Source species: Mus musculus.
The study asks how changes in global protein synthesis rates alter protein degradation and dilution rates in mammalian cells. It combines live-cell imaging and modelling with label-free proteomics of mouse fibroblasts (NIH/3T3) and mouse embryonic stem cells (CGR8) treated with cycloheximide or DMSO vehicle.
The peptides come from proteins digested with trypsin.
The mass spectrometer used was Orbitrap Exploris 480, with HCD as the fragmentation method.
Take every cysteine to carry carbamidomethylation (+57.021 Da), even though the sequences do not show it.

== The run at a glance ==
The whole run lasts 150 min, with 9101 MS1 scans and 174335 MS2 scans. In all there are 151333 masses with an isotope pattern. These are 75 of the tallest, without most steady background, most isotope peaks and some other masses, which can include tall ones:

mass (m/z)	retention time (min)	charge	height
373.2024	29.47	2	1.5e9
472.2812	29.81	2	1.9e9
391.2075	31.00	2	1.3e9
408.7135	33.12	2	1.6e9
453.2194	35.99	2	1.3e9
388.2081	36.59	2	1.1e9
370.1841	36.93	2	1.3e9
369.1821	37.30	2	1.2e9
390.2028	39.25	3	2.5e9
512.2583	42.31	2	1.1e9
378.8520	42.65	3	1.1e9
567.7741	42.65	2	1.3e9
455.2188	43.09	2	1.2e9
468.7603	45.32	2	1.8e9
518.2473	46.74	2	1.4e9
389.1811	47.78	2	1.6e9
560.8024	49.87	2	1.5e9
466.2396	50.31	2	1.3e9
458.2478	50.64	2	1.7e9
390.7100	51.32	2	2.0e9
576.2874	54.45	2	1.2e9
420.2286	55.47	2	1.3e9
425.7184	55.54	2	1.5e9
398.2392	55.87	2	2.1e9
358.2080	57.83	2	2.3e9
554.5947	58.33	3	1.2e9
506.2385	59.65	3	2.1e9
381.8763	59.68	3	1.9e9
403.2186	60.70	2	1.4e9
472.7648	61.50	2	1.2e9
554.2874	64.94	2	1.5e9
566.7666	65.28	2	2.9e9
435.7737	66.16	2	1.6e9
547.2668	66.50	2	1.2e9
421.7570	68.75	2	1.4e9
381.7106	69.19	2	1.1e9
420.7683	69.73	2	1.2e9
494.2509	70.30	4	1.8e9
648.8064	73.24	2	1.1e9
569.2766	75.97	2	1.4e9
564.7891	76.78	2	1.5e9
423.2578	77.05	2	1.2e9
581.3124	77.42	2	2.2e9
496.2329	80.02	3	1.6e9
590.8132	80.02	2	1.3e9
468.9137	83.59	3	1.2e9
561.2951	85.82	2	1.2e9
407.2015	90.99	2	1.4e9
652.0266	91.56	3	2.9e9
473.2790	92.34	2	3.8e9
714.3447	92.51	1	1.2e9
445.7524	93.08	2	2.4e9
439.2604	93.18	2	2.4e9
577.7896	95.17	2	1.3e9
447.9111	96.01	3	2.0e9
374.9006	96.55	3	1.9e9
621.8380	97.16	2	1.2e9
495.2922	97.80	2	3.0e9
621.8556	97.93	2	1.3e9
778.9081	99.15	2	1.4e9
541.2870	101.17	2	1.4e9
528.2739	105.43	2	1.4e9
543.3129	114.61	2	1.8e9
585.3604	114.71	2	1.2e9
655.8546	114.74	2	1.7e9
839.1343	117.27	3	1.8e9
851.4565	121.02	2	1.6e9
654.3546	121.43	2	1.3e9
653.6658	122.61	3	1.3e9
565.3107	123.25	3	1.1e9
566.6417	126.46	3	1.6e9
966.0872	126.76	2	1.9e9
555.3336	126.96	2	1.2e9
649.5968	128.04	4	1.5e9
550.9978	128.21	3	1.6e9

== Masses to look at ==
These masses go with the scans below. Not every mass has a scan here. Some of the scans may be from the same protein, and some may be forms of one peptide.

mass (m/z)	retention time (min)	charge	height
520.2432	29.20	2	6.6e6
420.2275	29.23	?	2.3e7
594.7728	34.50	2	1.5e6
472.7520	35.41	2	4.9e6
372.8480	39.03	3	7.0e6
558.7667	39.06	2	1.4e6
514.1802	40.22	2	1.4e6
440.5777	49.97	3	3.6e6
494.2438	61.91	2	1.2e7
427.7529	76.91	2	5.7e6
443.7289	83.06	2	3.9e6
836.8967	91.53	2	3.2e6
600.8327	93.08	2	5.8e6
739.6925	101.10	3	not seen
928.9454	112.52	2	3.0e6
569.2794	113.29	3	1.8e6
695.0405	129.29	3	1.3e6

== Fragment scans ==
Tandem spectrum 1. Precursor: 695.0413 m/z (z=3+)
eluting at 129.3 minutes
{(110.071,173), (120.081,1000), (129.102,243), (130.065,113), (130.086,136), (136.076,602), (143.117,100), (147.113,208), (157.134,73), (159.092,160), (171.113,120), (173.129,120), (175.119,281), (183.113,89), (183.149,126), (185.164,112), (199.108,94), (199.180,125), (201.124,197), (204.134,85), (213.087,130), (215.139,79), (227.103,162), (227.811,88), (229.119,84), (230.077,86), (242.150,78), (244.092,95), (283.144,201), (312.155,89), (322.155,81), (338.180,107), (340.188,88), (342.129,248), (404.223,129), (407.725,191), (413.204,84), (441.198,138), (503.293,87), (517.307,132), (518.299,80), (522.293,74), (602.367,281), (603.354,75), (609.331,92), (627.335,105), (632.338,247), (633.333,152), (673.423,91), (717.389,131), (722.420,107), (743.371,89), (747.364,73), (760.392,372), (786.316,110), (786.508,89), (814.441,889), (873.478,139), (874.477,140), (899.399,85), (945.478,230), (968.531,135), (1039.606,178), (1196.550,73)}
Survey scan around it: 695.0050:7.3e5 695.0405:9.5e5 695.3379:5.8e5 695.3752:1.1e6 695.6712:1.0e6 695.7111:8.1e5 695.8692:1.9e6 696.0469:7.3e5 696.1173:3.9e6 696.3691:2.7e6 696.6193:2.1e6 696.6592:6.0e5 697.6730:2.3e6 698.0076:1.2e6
Peak identities: 175.119 [y1 +R] | 404.223 [y3 +QT] | 503.293 [y4 +V] | 602.367 [y5 +V] | 717.389 [y6 +D] | 814.441 [y7 +P] | 407.725 [y7++] | 945.478 [y8 +M] | 340.188 [b3 +PIE] | 627.335 [b6 +SLS] | 968.531 [b9 +LID] | 522.293 [b5-H2O] | 183.149 [a2] | 312.155 [internal PDV]
Assignment: PIESLSLIDAVMPDVVQTR - 0.98

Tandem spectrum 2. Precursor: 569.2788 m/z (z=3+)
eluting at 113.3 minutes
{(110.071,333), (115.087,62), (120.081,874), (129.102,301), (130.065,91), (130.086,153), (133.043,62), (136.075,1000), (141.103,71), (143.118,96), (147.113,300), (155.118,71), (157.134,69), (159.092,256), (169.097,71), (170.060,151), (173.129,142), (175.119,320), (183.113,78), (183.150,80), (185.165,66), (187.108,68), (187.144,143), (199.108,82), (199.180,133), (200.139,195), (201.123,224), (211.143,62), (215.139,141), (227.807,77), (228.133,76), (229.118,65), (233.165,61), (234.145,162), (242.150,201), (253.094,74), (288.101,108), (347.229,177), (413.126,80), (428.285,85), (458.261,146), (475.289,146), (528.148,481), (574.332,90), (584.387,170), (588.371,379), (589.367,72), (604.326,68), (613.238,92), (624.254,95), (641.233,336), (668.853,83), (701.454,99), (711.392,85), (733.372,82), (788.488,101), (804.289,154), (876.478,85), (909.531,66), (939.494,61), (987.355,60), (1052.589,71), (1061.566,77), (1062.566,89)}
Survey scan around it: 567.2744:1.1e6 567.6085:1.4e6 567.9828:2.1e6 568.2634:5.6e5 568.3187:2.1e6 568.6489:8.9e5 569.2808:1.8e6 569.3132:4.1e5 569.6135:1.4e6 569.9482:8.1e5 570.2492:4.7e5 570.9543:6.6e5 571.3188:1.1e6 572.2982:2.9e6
Peak identities: 147.113 [y1 +K] | 234.145 [y2 +S] | 347.229 [y3 +L] | 475.289 [y4 +Q] | 588.371 [y5 +L] | 701.454 [y6 +L] | 788.488 [y7 +S] | 413.126 [b3 +DCH] | 528.148 [b4 +D] | 641.233 [b5 +I] | 804.289 [b6 +Y] | 129.102 [y1-H2O] | 130.086 [y1-NH3] | 458.261 [y4-NH3] | 987.355 [b8-H2O] | 613.238 [a5] | 173.129 [internal SL-CO] | 183.113 [internal SL-H2O] | 201.123 [internal SL] | 229.118 [internal DI] | 242.150 [internal LQ] | 253.094 [internal HD] | 110.071 [immonium H] | 133.043 [immonium C(cam)] | 136.075 [immonium Y]
Assignment: DCHDIYNSLLQLSK - 0.99

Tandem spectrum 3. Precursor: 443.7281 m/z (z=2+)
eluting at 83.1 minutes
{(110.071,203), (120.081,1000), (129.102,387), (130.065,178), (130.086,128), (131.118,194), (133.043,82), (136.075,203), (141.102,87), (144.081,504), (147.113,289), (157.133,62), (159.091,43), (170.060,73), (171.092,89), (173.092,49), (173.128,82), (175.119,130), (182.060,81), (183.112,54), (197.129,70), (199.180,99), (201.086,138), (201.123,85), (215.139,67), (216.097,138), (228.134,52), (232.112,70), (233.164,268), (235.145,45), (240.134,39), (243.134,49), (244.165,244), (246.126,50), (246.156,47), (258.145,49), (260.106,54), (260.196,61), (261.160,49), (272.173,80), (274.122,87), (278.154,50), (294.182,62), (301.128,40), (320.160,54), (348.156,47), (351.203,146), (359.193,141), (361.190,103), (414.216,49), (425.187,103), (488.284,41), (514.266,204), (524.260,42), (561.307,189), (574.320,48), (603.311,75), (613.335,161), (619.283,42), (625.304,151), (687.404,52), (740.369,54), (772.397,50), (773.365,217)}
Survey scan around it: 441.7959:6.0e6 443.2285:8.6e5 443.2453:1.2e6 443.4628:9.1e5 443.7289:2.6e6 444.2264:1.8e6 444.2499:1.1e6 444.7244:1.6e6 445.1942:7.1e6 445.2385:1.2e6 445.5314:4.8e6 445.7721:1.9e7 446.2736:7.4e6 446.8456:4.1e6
Peak identities: 147.113 [y1 +K] | 294.182 [y2 +F] | 351.203 [y3 +G] | 514.266 [y4 +Y] | 613.335 [y5 +V] | 773.365 [y6 +C] | 274.122 [b2 +LC] | 129.102 [y1-H2O] | 130.086 [y1-NH3] | 246.126 [a2] | 320.160 [internal VYG] | 120.081 [immonium F] | 133.043 [immonium C(cam)] | 136.075 [immonium Y]
Assignment: LCVYGFK - 0.99

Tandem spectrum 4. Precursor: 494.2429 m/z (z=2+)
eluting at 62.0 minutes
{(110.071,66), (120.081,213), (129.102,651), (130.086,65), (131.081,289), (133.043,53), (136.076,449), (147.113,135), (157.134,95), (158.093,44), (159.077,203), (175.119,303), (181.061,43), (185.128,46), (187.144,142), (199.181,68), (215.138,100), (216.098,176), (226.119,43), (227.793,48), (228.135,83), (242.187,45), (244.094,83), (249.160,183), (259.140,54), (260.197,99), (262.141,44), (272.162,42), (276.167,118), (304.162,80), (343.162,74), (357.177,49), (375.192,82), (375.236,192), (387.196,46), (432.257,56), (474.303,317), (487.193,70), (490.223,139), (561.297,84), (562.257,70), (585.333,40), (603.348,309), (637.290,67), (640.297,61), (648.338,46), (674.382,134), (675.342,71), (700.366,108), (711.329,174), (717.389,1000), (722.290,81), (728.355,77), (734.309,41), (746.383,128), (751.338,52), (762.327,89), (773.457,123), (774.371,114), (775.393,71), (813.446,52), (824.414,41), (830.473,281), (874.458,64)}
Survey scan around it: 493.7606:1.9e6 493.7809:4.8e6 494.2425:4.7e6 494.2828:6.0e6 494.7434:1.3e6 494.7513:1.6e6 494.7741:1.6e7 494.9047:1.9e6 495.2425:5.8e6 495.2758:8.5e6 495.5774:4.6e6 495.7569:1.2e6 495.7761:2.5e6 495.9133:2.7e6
Peak identities: 147.113 [y1 +K] | 262.141 [y2 +D] | 640.297 [y6] | 711.329 [y7 +A] | 824.414 [y8 +L] | 129.102 [y1-H2O] | 130.086 [y1-NH3] | 259.140 [b2-H2O] | 249.160 [a2] | 120.081 [immonium F] | 136.076 [immonium Y]
Assignment: YLASGSFDK - 0.99
Looks chimeric with: SAINEVVTR, 2+, precursor 494.78. Ions: 159.077 [b2] | 175.119 [y1] | 272.162 [b3] | 276.167 [y2] | 375.236 [y3] | 474.303 [y4] | 603.348 [y5] | 717.389 [y6] | 830.473 [y7]

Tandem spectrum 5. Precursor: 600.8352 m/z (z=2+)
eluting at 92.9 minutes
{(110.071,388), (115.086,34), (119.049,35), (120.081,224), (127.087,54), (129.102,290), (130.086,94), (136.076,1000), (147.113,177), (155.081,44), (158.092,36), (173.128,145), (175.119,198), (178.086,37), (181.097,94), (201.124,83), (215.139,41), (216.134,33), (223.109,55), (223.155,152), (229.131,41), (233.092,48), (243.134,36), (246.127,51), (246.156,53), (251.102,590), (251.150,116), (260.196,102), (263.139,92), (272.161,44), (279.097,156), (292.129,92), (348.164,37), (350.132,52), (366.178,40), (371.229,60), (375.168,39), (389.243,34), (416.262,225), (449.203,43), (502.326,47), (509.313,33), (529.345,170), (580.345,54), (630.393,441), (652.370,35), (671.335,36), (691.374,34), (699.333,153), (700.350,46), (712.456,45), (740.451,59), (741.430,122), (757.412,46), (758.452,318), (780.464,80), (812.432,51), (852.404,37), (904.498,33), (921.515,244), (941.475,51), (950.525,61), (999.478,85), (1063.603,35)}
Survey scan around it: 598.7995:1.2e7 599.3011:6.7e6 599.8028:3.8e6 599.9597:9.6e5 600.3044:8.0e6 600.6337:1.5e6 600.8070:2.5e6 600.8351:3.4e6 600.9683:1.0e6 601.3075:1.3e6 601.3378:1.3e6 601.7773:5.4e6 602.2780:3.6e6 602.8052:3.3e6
Peak identities: 147.113 [y1 +K] | 260.196 [y2 +L] | 389.243 [y3 +E] | 502.326 [y4 +L] | 950.525 [y8] | 1063.603 [y9 +L] | 251.150 [b2 +HL] | 366.178 [b3 +D] | 812.432 [b7] | 941.475 [b8 +E] | 129.102 [y1-H2O] | 130.086 [y1-NH3] | 371.229 [y3-H2O] | 348.164 [b3-H2O] | 223.155 [a2] | 449.203 [internal DYAV] | 110.071 [immonium H] | 136.076 [immonium Y]
Assignment: HLDYAVLELK - 0.99
Looks chimeric with: DYYQTLGLAR, 2+, precursor 600.31. Ions: 175.119 [y1] | 246.156 [y2] | 279.097 [b2] | 416.262 [y4] | 529.345 [y5] | 630.393 [y6] | 758.452 [y7] | 921.515 [y8]

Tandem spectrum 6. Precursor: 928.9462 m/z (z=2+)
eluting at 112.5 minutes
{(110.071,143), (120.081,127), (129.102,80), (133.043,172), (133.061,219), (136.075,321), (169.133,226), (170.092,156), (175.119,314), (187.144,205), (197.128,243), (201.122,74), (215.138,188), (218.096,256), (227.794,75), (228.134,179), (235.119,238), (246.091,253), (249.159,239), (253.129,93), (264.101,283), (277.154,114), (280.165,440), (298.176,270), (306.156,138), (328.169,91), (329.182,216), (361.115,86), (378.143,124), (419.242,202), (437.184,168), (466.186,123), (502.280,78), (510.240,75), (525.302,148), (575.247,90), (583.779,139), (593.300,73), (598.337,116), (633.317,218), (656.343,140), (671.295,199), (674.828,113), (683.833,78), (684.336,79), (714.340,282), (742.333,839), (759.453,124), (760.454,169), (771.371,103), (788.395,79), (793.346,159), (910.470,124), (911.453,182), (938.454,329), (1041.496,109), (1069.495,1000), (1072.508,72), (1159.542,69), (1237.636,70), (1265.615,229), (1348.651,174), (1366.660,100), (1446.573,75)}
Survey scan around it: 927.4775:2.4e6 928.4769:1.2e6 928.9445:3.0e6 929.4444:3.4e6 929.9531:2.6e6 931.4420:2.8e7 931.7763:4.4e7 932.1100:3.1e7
Peak identities: 133.061 [y1 +N] | 264.101 [y2 +M] | 378.143 [y3 +N] | 788.395 [y7] | 277.154 [b2 +YI] | 437.184 [b3 +C] | 671.295 [b5 +PH] | 742.333 [b6 +A] | 938.454 [b8 +PV] | 1069.495 [b9 +M] | 583.779 [b10++ +P] | 1265.615 [b11 +V] | 633.317 [b11++] | 1366.660 [b12 +T] | 683.833 [b12++] | 246.091 [y2-H2O] | 361.115 [y3-NH3] | 575.247 [y5-NH3] | 771.371 [y7-NH3] | 1348.651 [b12-H2O] | 674.828 [b12-H2O++] | 249.159 [a2] | 714.340 [a6] | 1041.496 [a9] | 169.133 [internal PV-CO] | 187.144 [internal TL-CO] | 197.128 [internal PV] | 201.122 [internal VT] | 215.138 [internal TL] | 228.134 [internal LN] | 235.119 [internal PH] | 280.165 [internal PVT-H2O] | 298.176 [internal PVT] | 306.156 [internal PHA] | 328.169 [internal PVM] | 329.182 [internal TLN] | 466.186 [internal CPHA] | 525.302 [internal PVTLN] | 656.343 [internal PVTLNM] | 110.071 [immonium H] | 133.043 [immonium C(cam)] | 136.075 [immonium Y] | 684.336 [b12++ isotope]
Assignment: YICPHAPVMPVTLNMN - 0.99

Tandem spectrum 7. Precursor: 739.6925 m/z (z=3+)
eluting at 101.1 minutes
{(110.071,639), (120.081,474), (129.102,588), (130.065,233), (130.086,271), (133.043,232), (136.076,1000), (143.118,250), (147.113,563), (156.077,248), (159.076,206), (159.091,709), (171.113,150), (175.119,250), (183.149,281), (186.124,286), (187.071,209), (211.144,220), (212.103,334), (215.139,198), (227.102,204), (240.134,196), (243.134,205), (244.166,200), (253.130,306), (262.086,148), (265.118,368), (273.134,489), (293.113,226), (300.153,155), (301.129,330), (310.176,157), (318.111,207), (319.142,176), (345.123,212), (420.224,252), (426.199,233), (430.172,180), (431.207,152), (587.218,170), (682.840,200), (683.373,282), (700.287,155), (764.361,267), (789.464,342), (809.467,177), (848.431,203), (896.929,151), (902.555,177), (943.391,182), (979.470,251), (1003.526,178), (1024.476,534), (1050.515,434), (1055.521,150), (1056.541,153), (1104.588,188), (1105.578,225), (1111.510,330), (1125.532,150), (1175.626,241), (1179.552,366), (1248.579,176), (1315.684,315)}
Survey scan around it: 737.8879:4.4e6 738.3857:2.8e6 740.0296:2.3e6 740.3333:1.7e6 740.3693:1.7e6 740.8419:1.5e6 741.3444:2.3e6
Peak identities: 147.113 [y1 +K] | 420.224 [y3 +SW] | 809.467 [y6 +YII] | 1003.526 [y8 +GH] | 1104.588 [y9 +T] | 1175.626 [y10 +A] | 345.123 [b3 +CPS] | 587.218 [b6 +AGN] | 943.391 [b10] | 129.102 [y1-H2O] | 130.086 [y1-NH3] | 133.043 [a1] | 300.153 [internal IEG] | 110.071 [immonium H] | 136.076 [immonium Y] | 159.091 [immonium W]
Assignment: CPSAGNIEGGVATGHYIISWK - 0.90

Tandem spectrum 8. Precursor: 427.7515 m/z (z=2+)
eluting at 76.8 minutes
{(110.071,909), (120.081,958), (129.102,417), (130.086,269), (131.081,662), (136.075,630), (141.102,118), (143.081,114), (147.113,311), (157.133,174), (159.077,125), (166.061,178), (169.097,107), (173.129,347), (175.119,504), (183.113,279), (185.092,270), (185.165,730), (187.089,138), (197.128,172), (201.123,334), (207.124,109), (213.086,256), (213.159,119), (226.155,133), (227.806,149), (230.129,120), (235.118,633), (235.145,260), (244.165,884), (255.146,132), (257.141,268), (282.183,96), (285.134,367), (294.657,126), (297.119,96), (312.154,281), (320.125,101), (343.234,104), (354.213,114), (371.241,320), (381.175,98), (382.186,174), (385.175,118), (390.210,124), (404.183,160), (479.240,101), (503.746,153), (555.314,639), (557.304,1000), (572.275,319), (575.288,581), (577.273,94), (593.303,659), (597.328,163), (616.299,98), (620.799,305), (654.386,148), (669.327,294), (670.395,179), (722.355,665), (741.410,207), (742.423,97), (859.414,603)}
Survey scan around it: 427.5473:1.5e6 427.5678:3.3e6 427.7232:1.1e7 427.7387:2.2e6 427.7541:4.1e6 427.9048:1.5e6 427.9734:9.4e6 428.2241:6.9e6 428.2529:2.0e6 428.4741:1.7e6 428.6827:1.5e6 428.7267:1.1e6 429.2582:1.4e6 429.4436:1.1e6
Peak identities: 147.113 [y1 +K] | 244.165 [y2 +P] | 343.234 [y3 +V] | 555.314 [y5 +PD] | 654.386 [y6 +V] | 741.410 [y7 +S] | 201.123 [b2 +LS] | 129.102 [y1-H2O] | 130.086 [y1-NH3] | 226.155 [y2-H2O] | 183.113 [b2-H2O] | 282.183 [b3-H2O] | 173.129 [a2]
Assignment: LSVPDVPK - 0.99
Looks chimeric with: VLSAPPHFHFGQTNR, 4+, precursor 427.72. Ions: 175.119 [y1] | 213.159 [b2] | 390.210 [y3] | 575.288 [y5] | 722.355 [y6] | 859.414 [y7]

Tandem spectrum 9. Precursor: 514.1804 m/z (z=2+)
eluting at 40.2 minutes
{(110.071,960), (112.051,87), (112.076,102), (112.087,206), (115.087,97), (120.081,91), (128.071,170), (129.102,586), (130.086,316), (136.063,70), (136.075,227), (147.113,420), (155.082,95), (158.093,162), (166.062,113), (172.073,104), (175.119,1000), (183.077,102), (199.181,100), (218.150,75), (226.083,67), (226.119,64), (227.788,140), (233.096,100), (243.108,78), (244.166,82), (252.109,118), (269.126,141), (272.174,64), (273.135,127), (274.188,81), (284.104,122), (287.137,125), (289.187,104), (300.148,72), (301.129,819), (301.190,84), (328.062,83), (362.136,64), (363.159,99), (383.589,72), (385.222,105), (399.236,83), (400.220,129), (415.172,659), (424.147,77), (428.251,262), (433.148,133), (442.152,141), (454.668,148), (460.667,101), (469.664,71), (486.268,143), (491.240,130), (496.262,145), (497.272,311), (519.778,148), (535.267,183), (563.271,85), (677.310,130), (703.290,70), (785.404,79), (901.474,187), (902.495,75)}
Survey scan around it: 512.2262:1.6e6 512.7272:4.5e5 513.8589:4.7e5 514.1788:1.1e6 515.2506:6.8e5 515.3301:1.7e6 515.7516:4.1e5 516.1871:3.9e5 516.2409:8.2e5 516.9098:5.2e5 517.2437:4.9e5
Peak identities: no ion series assigned
Assignment: unknown

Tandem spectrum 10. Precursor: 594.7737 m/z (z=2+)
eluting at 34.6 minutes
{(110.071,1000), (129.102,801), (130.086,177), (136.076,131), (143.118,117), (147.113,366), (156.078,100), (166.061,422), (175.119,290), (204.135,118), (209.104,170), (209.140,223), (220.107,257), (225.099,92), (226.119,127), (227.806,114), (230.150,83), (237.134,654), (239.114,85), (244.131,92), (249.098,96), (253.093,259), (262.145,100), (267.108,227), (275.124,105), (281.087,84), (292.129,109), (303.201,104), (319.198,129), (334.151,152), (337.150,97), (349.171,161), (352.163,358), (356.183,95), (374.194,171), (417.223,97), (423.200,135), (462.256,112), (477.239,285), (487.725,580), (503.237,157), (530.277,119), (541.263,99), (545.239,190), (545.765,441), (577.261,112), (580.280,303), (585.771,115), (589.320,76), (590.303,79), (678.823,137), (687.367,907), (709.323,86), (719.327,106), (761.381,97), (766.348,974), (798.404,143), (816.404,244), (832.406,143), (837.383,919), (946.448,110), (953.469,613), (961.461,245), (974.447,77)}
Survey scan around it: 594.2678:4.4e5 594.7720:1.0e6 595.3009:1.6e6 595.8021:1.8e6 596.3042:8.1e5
Peak identities: 175.119 [y1 +R] | 417.223 [y4 +GAN] | 580.280 [y5 +Y] | 709.323 [y6 +E] | 766.348 [y7 +G] | 837.383 [y8 +A] | 974.447 [y9 +H] | 487.725 [y9++] | 545.239 [y10++ +D] | 352.163 [b3 +VDH] | 423.200 [b4 +A] | 334.151 [b3-H2O] | 585.771 [p-H2O++] | 292.129 [internal YGA] | 110.071 [immonium H] | 136.076 [immonium Y]
Assignment: VDHAGEYGANR - 0.99
Looks chimeric with: VHHEPQLSDK, 2+, precursor 595.30. Ions: 147.113 [y1] | 237.134 [b2] | 349.171 [y3] | 374.194 [b3] | 462.256 [y4] | 503.237 [b4] | 687.367 [y6] | 953.469 [y8]

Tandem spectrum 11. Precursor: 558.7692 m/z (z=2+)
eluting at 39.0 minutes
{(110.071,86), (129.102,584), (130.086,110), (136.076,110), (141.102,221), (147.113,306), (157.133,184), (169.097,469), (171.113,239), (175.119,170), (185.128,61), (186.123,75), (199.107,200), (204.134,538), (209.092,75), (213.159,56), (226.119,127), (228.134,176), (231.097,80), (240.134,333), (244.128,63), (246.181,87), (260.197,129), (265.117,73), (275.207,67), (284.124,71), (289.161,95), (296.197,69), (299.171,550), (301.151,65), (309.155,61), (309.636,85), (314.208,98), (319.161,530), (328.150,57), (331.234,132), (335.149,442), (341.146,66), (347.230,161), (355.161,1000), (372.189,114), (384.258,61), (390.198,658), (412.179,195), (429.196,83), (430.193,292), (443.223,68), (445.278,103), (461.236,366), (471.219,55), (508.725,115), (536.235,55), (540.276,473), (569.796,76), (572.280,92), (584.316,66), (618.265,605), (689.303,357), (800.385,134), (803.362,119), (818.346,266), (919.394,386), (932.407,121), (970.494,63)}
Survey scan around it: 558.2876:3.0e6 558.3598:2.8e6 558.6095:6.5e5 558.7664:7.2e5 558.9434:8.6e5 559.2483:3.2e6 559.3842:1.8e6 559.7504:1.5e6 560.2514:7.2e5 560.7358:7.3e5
Peak identities: 175.119 [y1 +R] | 289.161 [y2 +N] | 572.280 [y5 +PAD] | 803.362 [y8 +GSS] | 932.407 [y9 +E] | 185.128 [b2 +AI] | 157.133 [a2]
Assignment: AIEGSSPADNR - 0.90
Looks chimeric with: DKYEPAAVSEHGDKK, 3+, precursor 558.61. Ions: 147.113 [y1] | 244.128 [b2] | 275.207 [y2] | 536.235 [b4] | 584.316 [y5] | 800.385 [y7] | 970.494 [y9]

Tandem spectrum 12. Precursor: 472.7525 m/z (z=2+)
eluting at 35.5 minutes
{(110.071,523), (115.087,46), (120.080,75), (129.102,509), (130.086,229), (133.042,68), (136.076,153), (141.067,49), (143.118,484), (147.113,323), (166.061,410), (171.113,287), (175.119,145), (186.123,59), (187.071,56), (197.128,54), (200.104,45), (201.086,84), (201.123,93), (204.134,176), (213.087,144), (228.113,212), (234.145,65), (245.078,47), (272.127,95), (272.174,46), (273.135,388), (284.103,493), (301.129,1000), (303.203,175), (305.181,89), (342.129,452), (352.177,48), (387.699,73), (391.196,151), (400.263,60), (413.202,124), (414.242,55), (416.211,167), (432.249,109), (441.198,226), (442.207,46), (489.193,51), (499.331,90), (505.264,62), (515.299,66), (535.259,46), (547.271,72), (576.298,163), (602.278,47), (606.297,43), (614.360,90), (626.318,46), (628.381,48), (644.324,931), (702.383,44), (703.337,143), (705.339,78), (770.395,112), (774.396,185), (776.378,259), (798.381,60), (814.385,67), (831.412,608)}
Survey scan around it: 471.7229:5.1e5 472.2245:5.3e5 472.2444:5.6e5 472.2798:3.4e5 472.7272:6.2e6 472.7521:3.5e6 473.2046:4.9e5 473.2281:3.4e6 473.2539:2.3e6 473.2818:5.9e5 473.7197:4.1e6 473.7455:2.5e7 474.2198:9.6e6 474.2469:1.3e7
Peak identities: 147.113 [y1 +K] | 499.331 [y4 +RPV] | 614.360 [y5 +D] | 774.396 [y6 +C] | 387.699 [y6++] | 831.412 [y7 +G] | 416.211 [y7++] | 171.113 [b2 +LG] | 602.278 [b5 +CDR] | 798.381 [b7 +PV] | 129.102 [y1-H2O] | 130.086 [y1-NH3] | 814.385 [y7-NH3] | 143.118 [a2] | 770.395 [a7] | 133.042 [immonium C(cam)]
Assignment: LGCDRPVK - 0.99
Looks chimeric with: AVAEAAEASK, 2+, precursor 473.75. Ions: 234.145 [y2] | 305.181 [y3] | 505.264 [y5] | 576.298 [y6] | 705.339 [y7] | 776.378 [y8]

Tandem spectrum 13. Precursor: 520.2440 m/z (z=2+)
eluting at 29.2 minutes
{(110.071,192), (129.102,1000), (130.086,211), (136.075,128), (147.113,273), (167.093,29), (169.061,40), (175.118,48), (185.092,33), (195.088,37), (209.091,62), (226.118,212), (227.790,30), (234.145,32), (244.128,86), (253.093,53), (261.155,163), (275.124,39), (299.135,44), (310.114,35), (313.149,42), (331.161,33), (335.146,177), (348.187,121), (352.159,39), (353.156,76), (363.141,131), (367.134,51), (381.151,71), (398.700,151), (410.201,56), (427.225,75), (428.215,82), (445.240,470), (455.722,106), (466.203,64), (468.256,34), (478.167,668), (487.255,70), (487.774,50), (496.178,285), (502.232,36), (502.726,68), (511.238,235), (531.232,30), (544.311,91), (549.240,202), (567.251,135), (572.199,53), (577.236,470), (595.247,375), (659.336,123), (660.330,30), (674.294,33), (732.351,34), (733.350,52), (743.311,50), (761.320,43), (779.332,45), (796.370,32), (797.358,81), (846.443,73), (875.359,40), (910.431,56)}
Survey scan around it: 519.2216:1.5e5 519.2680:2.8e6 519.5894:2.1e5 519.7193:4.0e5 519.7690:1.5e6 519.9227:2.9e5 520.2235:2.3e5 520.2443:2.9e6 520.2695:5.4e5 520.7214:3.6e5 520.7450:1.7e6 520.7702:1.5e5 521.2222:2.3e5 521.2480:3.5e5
Peak identities: 147.113 [y1 +K] | 261.155 [y2 +N] | 348.187 [y3 +S] | 445.240 [y4 +P] | 544.311 [y5 +V] | 659.336 [y6 +D] | 398.700 [y7++ +H] | 910.431 [y9 +GG] | 455.722 [y9++] | 381.151 [b4] | 496.178 [b5 +D] | 595.247 [b6 +V] | 779.332 [b8 +PS] | 129.102 [y1-H2O] | 130.086 [y1-NH3] | 244.128 [y2-NH3] | 331.161 [y3-NH3] | 427.225 [y4-H2O] | 428.215 [y4-NH3] | 169.061 [b2-H2O] | 363.141 [b4-H2O] | 478.167 [b5-H2O] | 577.236 [b6-H2O] | 674.294 [b7-H2O] | 761.320 [b8-H2O] | 875.359 [b9-H2O] | 353.156 [a4] | 567.251 [a6] | 511.238 [p-H2O++] | 167.093 [internal GH-CO] | 185.092 [internal PS] | 195.088 [internal GH] | 253.093 [internal HD] | 299.135 [internal PSN] | 310.114 [internal GHD] | 352.159 [internal HDV] | 367.134 [internal GGHD] | 110.071 [immonium H]
Assignment: EGGHDVPSNK - 0.99

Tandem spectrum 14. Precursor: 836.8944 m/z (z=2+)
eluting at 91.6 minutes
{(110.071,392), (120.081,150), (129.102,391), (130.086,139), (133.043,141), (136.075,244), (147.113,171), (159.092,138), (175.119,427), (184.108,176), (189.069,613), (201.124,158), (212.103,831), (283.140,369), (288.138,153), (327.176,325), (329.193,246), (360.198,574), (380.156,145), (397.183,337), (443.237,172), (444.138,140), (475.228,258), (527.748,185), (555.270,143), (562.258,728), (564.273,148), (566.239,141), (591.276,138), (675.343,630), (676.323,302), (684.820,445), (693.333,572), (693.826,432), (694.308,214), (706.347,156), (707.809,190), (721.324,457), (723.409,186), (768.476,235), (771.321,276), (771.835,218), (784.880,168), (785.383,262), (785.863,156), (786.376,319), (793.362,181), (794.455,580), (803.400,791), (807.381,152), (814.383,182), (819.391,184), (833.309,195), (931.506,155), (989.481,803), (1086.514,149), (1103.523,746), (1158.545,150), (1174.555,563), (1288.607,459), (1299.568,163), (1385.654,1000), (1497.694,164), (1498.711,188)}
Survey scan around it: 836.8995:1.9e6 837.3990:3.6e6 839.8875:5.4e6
Peak identities: 175.119 [y1 +R] | 360.198 [y3 +AN] | 475.228 [y4 +D] | 562.258 [y5 +S] | 675.343 [y6 +L] | 803.400 [y7 +Q] | 989.481 [y8 +W] | 1103.523 [y9 +N] | 1174.555 [y10 +A] | 1288.607 [y11 +N] | 1385.654 [y12 +P] | 693.333 [y12++] | 189.069 [b2 +MG] | 288.138 [b3 +V] | 785.383 [y7-H2O] | 786.376 [y7-NH3] | 684.820 [y12-NH3++] | 184.108 [internal PN-CO] | 201.124 [internal LS] | 212.103 [internal PN] | 283.140 [internal PNA] | 397.183 [internal PNAN] | 159.092 [immonium W]
Assignment: MGVPNANWQLSDANR - 0.99

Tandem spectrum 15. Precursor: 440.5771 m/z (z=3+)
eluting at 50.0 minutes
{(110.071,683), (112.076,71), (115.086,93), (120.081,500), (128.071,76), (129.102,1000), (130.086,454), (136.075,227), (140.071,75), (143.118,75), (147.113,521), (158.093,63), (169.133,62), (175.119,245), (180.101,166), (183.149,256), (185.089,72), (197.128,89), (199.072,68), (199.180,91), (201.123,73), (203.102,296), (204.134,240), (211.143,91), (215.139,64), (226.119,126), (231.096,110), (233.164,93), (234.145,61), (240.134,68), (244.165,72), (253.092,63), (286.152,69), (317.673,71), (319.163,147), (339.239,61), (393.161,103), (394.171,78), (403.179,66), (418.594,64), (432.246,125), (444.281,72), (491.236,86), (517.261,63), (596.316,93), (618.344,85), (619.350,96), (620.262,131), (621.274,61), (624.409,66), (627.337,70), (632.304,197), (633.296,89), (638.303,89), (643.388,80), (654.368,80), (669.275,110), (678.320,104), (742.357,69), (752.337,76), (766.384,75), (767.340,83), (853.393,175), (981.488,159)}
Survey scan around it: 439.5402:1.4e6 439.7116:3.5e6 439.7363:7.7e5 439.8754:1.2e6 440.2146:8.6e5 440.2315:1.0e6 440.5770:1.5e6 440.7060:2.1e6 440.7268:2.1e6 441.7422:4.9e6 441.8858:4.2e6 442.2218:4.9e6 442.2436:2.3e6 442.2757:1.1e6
Peak identities: 147.113 [y1 +K] | 197.128 [y3++ +FV] | 853.393 [y7] | 981.488 [y8 +K] | 596.316 [y10++ +PL] | 339.239 [b3 +KPL] | 129.102 [y1-H2O] | 130.086 [y1-NH3] | 120.081 [immonium F]
Assignment: KPLKTEDDFVK - 0.99

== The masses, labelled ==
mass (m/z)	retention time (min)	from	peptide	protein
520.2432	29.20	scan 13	EGGHDVPSNK	Tbl1x
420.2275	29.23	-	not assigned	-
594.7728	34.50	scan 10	VDHAGEYGANR	Coq7
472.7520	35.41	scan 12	LGCDRPVK	Tbl1x
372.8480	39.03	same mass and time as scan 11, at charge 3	AIEGSSPADNR	Mtmr6
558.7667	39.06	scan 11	AIEGSSPADNR	Mtmr6
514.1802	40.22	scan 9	not assigned	-
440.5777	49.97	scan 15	KPLKTEDDFVK	Rrp1b
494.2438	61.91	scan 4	YLASGSFDK	Tbl1x (or a close relative)
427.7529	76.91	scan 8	LSVPDVPK	Dock7
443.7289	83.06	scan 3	LCVYGFK	Fam111a
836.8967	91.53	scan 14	MGVPNANWQLSDANR	Mtmr6
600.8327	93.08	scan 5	HLDYAVLELK	Fam111a
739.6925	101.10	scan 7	CPSAGNIEGGVATGHYIISWK	Trappc11
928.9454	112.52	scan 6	YICPHAPVMPVTLNMN	Lypla1
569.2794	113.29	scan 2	DCHDIYNSLLQLSK	Mtmr6
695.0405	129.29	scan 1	PIESLSLIDAVMPDVVQTR	Tbl1x (or a close relative)

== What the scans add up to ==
- Scans 1, 4, 12 and 13: 4 peptides of F-box-like/WD repeat-containing protein TBL1X (Tbl1x, Q9QXE7). These scans cover residues 77-95, 230-239, 349-356 and 469-477 of its 527 residues. 2 of the peptides could also come from a close relative.
- Scans 2, 11 and 14: 3 peptides of Phosphatidylinositol-3,5-bisphosphate 3-phosphatase MTMR6 (Mtmr6, Q8VE11). These scans cover residues 87-100, 137-151 and 580-590 of its 617 residues.
- Scans 3 and 5: 2 peptides of Serine protease FAM111A (Fam111a, Q9D2L9). These scans cover residues 206-212 and 435-444 of its 613 residues.